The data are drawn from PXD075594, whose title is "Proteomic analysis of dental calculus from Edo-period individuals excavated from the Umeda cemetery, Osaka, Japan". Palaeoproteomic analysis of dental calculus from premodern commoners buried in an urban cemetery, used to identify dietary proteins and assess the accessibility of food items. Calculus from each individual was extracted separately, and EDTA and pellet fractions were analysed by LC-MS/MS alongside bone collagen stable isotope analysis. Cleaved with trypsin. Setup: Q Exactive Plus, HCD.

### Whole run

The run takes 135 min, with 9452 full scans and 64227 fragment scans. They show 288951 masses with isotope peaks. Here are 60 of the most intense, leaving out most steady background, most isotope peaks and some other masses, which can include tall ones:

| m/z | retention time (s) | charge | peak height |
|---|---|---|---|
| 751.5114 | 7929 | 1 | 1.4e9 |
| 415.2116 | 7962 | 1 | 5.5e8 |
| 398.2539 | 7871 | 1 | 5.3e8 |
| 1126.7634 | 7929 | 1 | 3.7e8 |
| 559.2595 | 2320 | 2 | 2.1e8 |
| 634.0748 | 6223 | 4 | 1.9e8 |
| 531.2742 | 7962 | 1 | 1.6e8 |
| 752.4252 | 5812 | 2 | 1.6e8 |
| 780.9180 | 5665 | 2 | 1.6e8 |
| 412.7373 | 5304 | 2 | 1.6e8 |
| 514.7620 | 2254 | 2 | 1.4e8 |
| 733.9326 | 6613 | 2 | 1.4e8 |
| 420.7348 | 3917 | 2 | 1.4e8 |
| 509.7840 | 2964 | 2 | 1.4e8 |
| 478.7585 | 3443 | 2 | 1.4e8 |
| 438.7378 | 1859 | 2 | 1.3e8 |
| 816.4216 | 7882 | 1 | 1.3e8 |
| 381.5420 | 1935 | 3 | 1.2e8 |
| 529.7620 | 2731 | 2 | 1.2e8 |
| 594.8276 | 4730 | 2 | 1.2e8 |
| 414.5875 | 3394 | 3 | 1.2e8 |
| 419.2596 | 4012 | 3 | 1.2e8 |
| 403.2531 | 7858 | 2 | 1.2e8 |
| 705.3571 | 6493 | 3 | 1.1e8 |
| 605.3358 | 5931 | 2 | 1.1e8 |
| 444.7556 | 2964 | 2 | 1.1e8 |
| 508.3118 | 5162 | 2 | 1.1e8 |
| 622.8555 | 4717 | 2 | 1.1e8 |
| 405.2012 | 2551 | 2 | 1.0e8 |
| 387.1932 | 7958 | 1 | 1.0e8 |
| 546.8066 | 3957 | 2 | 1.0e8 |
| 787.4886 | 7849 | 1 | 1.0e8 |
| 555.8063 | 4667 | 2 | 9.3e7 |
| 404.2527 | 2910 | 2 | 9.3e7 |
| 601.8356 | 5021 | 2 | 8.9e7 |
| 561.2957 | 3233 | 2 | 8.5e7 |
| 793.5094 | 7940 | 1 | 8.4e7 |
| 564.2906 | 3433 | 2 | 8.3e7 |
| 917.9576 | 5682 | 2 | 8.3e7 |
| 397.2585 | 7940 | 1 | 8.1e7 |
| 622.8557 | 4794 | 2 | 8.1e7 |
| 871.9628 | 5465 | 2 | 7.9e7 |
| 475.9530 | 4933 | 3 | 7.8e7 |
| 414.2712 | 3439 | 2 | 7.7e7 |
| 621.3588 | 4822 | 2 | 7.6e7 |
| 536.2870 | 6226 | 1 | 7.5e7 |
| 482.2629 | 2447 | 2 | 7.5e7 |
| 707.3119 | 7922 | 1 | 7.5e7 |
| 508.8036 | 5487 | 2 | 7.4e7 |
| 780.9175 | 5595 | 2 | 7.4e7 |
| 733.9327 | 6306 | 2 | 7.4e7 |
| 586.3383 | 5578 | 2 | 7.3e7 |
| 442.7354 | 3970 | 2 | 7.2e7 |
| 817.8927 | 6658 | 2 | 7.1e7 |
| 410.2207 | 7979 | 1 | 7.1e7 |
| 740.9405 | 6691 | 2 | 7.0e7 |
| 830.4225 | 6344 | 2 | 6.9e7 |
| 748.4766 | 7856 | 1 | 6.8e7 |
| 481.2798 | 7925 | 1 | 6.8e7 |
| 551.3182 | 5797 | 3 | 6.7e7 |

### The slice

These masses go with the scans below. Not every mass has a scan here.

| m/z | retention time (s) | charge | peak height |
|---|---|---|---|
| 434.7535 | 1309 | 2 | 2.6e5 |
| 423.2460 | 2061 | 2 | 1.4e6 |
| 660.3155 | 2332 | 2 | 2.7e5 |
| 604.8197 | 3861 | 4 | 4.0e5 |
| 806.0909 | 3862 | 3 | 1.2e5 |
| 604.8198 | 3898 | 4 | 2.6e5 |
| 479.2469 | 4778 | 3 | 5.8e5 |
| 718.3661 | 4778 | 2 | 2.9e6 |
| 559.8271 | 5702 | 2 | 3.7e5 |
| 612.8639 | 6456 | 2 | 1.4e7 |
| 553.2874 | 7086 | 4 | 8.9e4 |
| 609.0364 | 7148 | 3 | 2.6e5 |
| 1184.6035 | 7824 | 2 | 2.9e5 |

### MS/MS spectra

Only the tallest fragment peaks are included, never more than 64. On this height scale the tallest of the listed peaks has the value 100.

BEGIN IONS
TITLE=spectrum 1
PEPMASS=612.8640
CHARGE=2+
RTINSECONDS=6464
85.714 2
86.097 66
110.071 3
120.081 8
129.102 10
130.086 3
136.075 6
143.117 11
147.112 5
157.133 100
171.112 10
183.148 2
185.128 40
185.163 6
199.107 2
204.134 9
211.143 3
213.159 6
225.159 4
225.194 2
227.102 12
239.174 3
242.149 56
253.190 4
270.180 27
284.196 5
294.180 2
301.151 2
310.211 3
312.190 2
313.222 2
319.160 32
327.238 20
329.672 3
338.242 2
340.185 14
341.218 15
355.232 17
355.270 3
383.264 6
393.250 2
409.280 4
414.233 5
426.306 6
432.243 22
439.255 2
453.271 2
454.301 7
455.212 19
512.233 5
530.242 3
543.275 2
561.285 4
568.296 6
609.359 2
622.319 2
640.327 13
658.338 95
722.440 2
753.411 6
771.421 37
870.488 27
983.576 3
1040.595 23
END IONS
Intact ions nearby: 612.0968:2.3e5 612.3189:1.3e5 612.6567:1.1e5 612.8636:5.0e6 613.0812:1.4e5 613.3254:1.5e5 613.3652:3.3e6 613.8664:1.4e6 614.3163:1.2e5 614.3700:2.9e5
Matched peaks: 86.097 [Imm-L/I]; 129.102 [y1-H2O]; 130.086 [y1-NH3]; 143.117 [internal IG-CO]; 147.112 [y1]; 157.133 [a2]; 171.112 [internal IG]; 183.148 [internal LP-CO]; 185.128 [b2]; 185.163 [internal LV-CO]; 204.134 [y2]; 211.143 [internal LP]; 213.159 [internal LV]; 242.149 [b3]; 270.180 [internal GLV]; 284.196 [internal IGL]; 310.211 [internal VLP]; 327.238 [a4]; 329.672 [y6^2]; 355.232 [b4]; 383.264 [internal IGLV]; 426.306 [a5]; 439.255 [internal LPDL]; 454.301 [b5]; 455.212 [internal PDLQ[Deamidated]]; 512.233 [internal PDLQ[Deamidated]G]; 543.275 [y5-H2O]; 561.285 [y5]; 640.327 [y6-H2O]; 658.338 [y6]; 753.411 [y7-H2O]; 771.421 [y7]; 870.488 [y8]; 983.576 [y9]; 1040.595 [y10]
Hits:
1. AIGLVLPDLQ[Deamidated]GK 0.95

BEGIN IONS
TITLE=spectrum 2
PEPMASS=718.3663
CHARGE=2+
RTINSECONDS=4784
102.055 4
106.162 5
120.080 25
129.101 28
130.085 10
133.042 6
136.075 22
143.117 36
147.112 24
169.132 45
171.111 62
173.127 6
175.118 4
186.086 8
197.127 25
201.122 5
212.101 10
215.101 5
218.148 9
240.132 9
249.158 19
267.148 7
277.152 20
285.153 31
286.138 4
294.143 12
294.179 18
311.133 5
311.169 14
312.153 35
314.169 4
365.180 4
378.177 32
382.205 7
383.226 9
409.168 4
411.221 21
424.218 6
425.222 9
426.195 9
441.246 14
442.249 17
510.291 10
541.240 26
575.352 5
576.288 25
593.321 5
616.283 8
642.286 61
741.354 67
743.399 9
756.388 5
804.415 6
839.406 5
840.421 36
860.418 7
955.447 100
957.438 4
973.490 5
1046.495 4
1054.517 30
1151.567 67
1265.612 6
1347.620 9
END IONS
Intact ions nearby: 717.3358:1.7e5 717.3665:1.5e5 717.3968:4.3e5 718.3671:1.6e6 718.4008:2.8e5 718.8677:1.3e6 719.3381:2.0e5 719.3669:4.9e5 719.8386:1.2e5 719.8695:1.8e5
Matched peaks: 129.101 [y1-H2O]; 130.085 [y1-NH3]; 133.042 [Imm-C(cam)]; 136.075 [Imm-Y]; 143.117 [a2]; 147.112 [y1]; 169.132 [internal PV-CO]; 171.111 [b2]; 186.086 [internal AN]; 197.127 [internal PV]; 201.122 [y2-NH3]; 212.101 [internal NP]; 215.101 [internal VD]; 218.148 [y2]; 285.153 [b3]; 311.169 [internal NPV]; 312.153 [internal PVD]; 314.169 [internal VDV]; 365.180 [b4-NH3]; 378.177 [y3]; 382.205 [b4]; 411.221 [internal PVDV]; 426.195 [internal NPVD]; 510.291 [internal PVDVV]; 541.240 [y4]; 576.288 [y10^2]; 642.286 [y5]; 741.354 [y6]; 840.421 [y7]; 955.447 [y8]; 1054.517 [y9]; 1151.567 [y10]; 1265.612 [y11]
Hits:
1. VANPVDVVTYC[Carbamidomethyl]AK 0.99

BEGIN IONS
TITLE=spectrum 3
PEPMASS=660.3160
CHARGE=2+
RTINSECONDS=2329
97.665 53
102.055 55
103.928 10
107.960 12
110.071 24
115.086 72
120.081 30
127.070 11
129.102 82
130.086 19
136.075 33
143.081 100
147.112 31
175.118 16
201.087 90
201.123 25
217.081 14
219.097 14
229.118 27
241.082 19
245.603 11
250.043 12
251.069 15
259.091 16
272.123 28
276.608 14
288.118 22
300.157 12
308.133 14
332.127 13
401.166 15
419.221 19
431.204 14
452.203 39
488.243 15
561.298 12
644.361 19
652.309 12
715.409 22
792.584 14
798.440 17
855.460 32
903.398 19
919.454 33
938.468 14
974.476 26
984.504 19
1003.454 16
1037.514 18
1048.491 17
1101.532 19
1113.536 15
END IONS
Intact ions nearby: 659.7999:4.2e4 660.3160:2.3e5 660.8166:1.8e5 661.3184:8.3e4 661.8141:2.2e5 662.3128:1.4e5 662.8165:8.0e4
Matched peaks: 102.055 [Imm-E]; 115.086 [a2]; 143.081 [b2]; 201.087 [y2-H2O]; 219.097 [y2]; 272.123 [b3]; 300.157 [y3-H2O]; 401.166 [b4]; 452.203 [b9^2]; 644.361 [y6]; 715.409 [y7]; 798.440 [y8-CH4SO]; 855.460 [y9-CH4SO]; 903.398 [b9]; 919.454 [y9]; 938.468 [b10-CH4SO]; 984.504 [y10-CH4SO]; 1048.491 [y10]; 1101.532 [b11]
Hits:
1. AAEEGM[Oxidation]AARVVEA 0.99

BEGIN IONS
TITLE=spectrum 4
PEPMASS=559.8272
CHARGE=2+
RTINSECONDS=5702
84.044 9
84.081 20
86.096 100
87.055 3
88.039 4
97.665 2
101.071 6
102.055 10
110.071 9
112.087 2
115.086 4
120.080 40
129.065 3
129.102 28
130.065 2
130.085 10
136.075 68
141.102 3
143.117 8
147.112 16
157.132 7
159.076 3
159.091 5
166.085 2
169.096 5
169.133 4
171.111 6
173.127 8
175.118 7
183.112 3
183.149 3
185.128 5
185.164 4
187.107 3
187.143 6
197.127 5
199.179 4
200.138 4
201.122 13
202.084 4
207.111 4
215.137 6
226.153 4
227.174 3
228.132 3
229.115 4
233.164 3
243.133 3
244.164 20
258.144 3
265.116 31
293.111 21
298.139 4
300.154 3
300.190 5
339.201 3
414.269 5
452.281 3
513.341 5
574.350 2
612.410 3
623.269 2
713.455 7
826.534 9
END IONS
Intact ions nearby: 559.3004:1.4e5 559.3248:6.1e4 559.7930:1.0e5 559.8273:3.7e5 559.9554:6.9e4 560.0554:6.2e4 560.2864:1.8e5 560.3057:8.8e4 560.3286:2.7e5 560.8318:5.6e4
Matched peaks: 84.044 [Imm-E-H2O]; 84.081 [Imm-K-NH3]; 86.096 [Imm-L/I]; 102.055 [Imm-E]; 129.102 [y1-H2O]; 130.085 [y1-NH3]; 136.075 [Imm-Y]; 143.117 [internal GL-CO]; 147.112 [y1]; 171.111 [internal GL]; 173.127 [internal TV-CO]; 183.112 [internal TV-H2O]; 187.143 [internal LT-CO]; 197.127 [internal LT-H2O]; 201.122 [internal TV]; 215.137 [internal LT]; 226.153 [y2-H2O]; 243.133 [internal EL]; 244.164 [y2]; 265.116 [a2]; 293.111 [b2]; 300.190 [internal TVV]; 414.269 [y4]; 513.341 [y5]; 612.410 [y6]; 713.455 [y7]; 826.534 [y8]
Hits:
1. YELTVVGLPK 0.99

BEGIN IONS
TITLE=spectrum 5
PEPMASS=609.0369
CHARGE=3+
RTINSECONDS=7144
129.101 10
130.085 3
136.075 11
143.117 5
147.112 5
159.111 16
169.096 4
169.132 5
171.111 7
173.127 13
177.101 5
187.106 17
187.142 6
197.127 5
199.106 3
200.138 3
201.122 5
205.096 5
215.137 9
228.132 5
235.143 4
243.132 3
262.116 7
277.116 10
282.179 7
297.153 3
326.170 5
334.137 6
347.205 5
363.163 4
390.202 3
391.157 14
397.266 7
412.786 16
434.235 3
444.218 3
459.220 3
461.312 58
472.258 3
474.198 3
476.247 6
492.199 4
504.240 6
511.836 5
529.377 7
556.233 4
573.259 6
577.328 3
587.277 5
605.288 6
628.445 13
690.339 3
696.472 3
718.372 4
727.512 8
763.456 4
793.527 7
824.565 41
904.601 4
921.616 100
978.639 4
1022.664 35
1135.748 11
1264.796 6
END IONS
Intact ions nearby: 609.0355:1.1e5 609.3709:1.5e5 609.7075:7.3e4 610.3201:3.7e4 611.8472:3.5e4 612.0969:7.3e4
Matched peaks: 129.101 [y1-H2O]; 130.085 [y1-NH3]; 143.117 [internal LG-CO]; 147.112 [y1]; 159.111 [a2]; 169.096 [b2-H2O]; 169.132 [internal PV-CO]; 171.111 [internal LG]; 173.127 [internal SL-CO]; 177.101 [internal GF-CO]; 187.106 [b2]; 187.142 [internal IT-CO]; 197.127 [internal PV]; 199.106 [internal TP]; 200.138 [y3-NH3^2]; 201.122 [internal SL]; 205.096 [internal GF]; 215.137 [internal IT]; 228.132 [internal LGG]; 243.132 [internal EI]; 262.116 [internal GGF]; 277.116 [internal FE]; 282.179 [b3-H2O]; 334.137 [internal GFE]; 390.202 [internal FEI]; 391.157 [internal GGFE]; 412.786 [y7^2]; 461.312 [y8^2]; 511.836 [y9^2]; 529.377 [y4]; 628.445 [y5]; 690.339 [b7]; 727.512 [y6]; 763.456 [y14^2]; 824.565 [y7]; 921.616 [y8]; 1022.664 [y9]; 1135.748 [y10]; 1264.796 [y11]
Hits:
1. VSLGGFEITPPVVLRLK 0.99

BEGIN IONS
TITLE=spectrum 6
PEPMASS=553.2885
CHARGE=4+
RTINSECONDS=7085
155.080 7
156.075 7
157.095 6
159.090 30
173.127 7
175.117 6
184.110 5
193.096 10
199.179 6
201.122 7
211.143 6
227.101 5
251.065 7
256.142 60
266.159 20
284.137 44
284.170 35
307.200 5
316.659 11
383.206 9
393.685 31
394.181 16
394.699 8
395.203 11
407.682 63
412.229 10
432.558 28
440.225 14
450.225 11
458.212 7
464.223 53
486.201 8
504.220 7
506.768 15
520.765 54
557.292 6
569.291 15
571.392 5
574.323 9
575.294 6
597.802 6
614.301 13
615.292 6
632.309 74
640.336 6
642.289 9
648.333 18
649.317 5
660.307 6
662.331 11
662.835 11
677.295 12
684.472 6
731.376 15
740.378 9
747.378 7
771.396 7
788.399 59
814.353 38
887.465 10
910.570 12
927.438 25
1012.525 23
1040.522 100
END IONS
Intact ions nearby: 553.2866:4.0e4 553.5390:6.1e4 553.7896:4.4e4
Matched peaks: 157.095 [internal VG]; 159.090 [Imm-W]; 211.143 [internal IP]; 256.142 [internal PW-CO]; 266.159 [y2-H2O]; 284.137 [internal PW]; 284.170 [y2]; 316.659 [y5^2]; 383.206 [internal PWV]; 394.699 [y7^2]; 395.203 [y3-NH3]; 407.682 [b6^2]; 412.229 [y3]; 440.225 [internal PWVG]; 464.223 [b7^2]; 520.765 [b8^2]; 569.291 [b9^2]; 575.294 [y4]; 632.309 [y5]; 662.331 [b10^2]; 662.835 [b10^2 iso1]; 677.295 [b5]; 731.376 [y6]; 740.378 [b12^2]; 788.399 [y7]; 814.353 [b6]; 887.465 [y8]; 927.438 [b7]; 1012.525 [a8]; 1040.522 [b8]
Hits:
1. EN[Ammonia-loss]RFFHLIPWVGVGYQHK 0.70

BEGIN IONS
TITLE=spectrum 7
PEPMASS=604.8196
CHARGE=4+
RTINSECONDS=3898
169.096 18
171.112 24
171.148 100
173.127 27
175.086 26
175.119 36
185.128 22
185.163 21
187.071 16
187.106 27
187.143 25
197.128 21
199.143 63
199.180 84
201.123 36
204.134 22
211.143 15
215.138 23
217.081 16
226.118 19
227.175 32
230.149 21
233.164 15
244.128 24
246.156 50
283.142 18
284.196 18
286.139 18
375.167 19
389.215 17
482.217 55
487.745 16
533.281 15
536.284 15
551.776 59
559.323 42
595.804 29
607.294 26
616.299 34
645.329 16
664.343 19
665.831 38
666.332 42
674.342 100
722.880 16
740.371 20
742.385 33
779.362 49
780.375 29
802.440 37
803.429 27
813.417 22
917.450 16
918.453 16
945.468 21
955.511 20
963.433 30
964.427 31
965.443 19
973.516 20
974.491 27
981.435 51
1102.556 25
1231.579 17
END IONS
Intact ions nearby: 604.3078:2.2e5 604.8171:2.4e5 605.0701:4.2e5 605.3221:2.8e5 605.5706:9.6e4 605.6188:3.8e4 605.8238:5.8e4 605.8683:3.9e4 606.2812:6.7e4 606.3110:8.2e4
Matched peaks: 171.148 [a2]; 175.119 [y1]; 199.143 [b2]; 246.156 [y2]; 286.139 [internal VEG]; 487.745 [y9^2]; 551.776 [y11^2]; 607.294 [y12-H2O^2]; 616.299 [y12^2]; 665.831 [y13^2]; 666.332 [y13^2 iso1]; 674.342 [y6]; 802.440 [y7]; 945.468 [y18^2]; 955.511 [b9-H2O]; 973.516 [b9]; 974.491 [y9]; 1102.556 [y11]; 1231.579 [y12]
Hits:
1. VVVTKDETTLVEGAGDKEAIDAR 0.99

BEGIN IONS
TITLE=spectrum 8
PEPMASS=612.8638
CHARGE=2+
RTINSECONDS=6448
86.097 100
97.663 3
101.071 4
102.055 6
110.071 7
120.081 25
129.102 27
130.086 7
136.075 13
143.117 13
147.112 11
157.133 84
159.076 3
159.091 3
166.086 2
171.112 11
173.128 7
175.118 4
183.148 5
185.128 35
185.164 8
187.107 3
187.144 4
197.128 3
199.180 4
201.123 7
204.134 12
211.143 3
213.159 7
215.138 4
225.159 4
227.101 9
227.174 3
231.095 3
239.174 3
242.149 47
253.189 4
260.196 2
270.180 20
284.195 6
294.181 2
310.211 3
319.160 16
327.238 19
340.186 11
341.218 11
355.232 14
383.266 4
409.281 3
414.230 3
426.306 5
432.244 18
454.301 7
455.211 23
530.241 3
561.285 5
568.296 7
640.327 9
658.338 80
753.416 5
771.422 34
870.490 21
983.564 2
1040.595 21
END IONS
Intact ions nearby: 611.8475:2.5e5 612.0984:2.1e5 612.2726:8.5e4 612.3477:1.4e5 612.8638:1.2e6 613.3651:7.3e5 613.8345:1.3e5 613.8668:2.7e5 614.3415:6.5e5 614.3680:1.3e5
The same precursor as scan 1 and at about the same time. Recurring here: scan 1's b5, y1, y2, y5, y6, y7, y8 and y10.
Matched peaks: 86.097 [Imm-L/I]; 129.102 [y1-H2O]; 130.086 [y1-NH3]; 143.117 [internal IG-CO]; 147.112 [y1]; 157.133 [a2]; 171.112 [internal IG]; 183.148 [internal LP-CO]; 185.128 [b2]; 185.164 [internal LV-CO]; 187.107 [y2-NH3]; 204.134 [y2]; 211.143 [internal LP]; 213.159 [internal LV]; 242.149 [b3]; 270.180 [internal GLV]; 284.195 [internal IGL]; 310.211 [internal VLP]; 327.238 [a4]; 355.232 [b4]; 383.266 [internal IGLV]; 426.306 [a5]; 454.301 [b5]; 455.211 [internal PDLQ[Deamidated]]; 561.285 [y5]; 640.327 [y6-H2O]; 658.338 [y6]; 753.416 [y7-H2O]; 771.422 [y7]; 870.490 [y8]; 1040.595 [y10]
Hits:
1. AIGLVLPDLQ[Deamidated]GK 0.98

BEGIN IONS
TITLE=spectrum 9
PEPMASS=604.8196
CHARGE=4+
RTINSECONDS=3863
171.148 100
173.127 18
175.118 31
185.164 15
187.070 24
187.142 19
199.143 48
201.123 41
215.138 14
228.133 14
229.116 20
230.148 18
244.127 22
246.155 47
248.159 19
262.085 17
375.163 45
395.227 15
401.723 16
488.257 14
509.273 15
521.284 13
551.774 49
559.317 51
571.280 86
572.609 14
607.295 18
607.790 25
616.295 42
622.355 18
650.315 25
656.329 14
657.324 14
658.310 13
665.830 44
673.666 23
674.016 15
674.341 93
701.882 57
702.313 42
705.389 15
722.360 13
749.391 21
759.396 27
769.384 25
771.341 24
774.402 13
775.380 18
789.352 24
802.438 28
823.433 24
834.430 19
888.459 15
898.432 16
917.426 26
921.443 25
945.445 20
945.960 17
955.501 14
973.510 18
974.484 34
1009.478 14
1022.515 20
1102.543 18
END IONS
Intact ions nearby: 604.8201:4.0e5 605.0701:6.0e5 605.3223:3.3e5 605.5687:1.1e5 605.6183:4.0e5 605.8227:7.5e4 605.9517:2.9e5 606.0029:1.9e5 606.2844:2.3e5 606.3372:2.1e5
Same precursor as scan 7. The peaks in common include scan 7's y2, y6, y7, y9, y11, y11^2, y12^2 and y13^2.
Matched peaks: 171.148 [a2]; 173.127 [internal VT-CO]; 175.118 [y1]; 187.070 [internal EG]; 187.142 [internal TL-CO]; 199.143 [b2]; 201.123 [internal VT]; 215.138 [internal TL]; 229.116 [internal VE]; 230.148 [internal TK]; 244.127 [internal KD]; 246.155 [y2]; 401.723 [y7^2]; 551.774 [y11^2]; 607.295 [y12-H2O^2]; 616.295 [y12^2]; 656.329 [y6-H2O]; 665.830 [y13^2]; 674.341 [y6]; 802.438 [y7]; 945.445 [y18^2]; 955.501 [b9-H2O]; 973.510 [b9]; 974.484 [y9]; 1102.543 [y11]
Hits:
1. VVVTKDETTLVEGAGDKEAIDAR 0.99

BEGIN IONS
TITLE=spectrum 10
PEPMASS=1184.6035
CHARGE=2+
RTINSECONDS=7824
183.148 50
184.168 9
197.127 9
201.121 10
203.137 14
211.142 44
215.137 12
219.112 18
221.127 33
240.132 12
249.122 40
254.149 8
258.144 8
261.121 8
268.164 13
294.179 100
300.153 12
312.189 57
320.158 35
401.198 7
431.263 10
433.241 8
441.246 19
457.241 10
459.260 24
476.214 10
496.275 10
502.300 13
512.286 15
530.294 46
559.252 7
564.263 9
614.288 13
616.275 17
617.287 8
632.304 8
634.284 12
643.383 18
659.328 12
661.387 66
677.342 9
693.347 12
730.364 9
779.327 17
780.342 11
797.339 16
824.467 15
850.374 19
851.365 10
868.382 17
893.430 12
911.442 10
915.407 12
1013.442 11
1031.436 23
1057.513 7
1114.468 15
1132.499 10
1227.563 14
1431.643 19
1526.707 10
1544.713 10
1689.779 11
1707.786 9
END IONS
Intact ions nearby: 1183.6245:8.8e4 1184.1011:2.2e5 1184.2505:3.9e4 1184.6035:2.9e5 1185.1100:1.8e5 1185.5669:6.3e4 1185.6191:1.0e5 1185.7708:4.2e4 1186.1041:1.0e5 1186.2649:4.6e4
Matched peaks: 203.137 [y2]; 240.132 [b3-H2O]; 258.144 [b3]; 294.179 [internal PIT-H2O]; 300.153 [internal IAD]; 312.189 [internal PIT]; 320.158 [internal TFA]; 401.198 [internal TIAD]; 433.241 [y4-H2O]; 459.260 [internal PITF]; 476.214 [b5]; 530.294 [internal PITFA]; 616.275 [b7-H2O]; 634.284 [b7]; 643.383 [y6-H2O]; 661.387 [y6]; 779.327 [b8-H2O]; 797.339 [b8]; 824.467 [y7]; 850.374 [b9-H2O]; 868.382 [b9]; 1013.442 [b10-H2O]; 1031.436 [b10]; 1114.468 [b11-H2O]; 1132.499 [b11]; 1227.563 [b12-H2O]; 1431.643 [b14]; 1526.707 [b15-H2O]; 1544.713 [b15]; 1689.779 [b16-H2O]; 1707.786 [b16]
Hits:
1. GSLAM[Oxidation]SAYAYTIADLYPITFAL 0.90

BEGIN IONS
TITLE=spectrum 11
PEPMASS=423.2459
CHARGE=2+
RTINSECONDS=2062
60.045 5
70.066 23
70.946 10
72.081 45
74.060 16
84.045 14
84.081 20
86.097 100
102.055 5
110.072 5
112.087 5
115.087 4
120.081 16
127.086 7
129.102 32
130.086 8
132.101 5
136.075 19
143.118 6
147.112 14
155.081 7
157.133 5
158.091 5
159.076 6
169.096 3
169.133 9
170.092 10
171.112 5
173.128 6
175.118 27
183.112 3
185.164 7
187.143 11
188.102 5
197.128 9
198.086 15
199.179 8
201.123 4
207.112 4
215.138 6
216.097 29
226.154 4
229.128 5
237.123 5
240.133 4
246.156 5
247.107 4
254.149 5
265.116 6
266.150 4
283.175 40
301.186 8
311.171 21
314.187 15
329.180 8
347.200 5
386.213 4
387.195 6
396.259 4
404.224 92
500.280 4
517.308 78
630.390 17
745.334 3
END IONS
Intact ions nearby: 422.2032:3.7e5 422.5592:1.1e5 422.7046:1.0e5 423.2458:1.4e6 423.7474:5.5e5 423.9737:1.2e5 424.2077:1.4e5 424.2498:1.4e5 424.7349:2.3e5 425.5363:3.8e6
Matched peaks: 74.060 [Imm-T]; 86.097 [Imm-L/I]; 112.087 [Imm-R-NH3]; 143.118 [internal IG-CO]; 158.091 [y1-NH3]; 159.076 [internal GT]; 171.112 [internal IG]; 175.118 [y1]; 187.143 [internal TI-CO]; 188.102 [a3]; 197.128 [internal TI-H2O]; 198.086 [b3-H2O]; 215.138 [internal TI]; 216.097 [b3]; 229.128 [y2-NH3]; 246.156 [y2]; 301.186 [a4]; 311.171 [b4-H2O]; 329.180 [b4]; 347.200 [y3]; 386.213 [y4-H2O]; 387.195 [y4-NH3]; 404.224 [y4]; 500.280 [y5-NH3]; 517.308 [y5]; 630.390 [y6]
Hits:
1. GGTIIGTAR 0.98

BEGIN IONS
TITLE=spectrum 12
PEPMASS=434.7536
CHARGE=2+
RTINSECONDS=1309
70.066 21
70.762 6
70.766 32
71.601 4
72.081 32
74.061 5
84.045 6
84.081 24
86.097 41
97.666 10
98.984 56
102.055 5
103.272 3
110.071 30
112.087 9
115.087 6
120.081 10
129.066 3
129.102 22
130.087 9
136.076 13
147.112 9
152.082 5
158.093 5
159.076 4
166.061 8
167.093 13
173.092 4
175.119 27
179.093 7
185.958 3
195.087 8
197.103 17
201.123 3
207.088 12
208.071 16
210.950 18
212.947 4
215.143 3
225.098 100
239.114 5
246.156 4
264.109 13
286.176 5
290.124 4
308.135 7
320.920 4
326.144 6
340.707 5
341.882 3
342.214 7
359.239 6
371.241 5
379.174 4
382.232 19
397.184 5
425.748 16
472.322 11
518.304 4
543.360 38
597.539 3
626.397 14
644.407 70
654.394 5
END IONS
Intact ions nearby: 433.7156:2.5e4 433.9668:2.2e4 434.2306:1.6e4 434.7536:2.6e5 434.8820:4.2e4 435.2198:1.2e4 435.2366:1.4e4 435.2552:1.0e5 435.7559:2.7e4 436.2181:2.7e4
Matched peaks: 74.061 [Imm-T]; 86.097 [Imm-L/I]; 110.071 [Imm-H]; 112.087 [Imm-R-NH3]; 158.093 [y1-NH3]; 173.092 [internal TA]; 175.119 [y1]; 197.103 [a2]; 207.088 [b2-H2O]; 225.098 [b2]; 239.114 [internal HT]; 246.156 [y2]; 286.176 [internal TAI]; 308.135 [b3-H2O]; 326.144 [b3]; 342.214 [y3-NH3]; 359.239 [y3]; 379.174 [b4-H2O]; 382.232 [y7-H2O^2]; 397.184 [b4]; 425.748 [parent-H2O^2]; 472.322 [y4]; 543.360 [y5]; 626.397 [y6-H2O]; 644.407 [y6]
Hits:
1. SHTAILAR 0.99

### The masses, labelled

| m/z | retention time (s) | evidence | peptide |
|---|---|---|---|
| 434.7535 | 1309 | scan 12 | SHTAILAR |
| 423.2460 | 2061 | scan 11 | GGTIIGTAR |
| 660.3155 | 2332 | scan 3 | AAEEGM[Oxidation]AARVVEA |
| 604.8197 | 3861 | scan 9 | VVVTKDETTLVEGAGDKEAIDAR |
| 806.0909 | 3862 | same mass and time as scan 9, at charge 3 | VVVTKDETTLVEGAGDKEAIDAR |
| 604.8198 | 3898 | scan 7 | VVVTKDETTLVEGAGDKEAIDAR |
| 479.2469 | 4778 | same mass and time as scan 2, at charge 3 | VANPVDVVTYC[Carbamidomethyl]AK |
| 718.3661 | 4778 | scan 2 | VANPVDVVTYC[Carbamidomethyl]AK |
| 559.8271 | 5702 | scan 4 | YELTVVGLPK |
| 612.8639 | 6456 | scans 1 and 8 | AIGLVLPDLQ[Deamidated]GK |
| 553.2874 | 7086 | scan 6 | EN[Ammonia-loss]RFFHLIPWVGVGYQHK (uncertain) |
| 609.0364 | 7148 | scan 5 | VSLGGFEITPPVVLRLK |
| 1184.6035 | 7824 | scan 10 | GSLAM[Oxidation]SAYAYTIADLYPITFAL |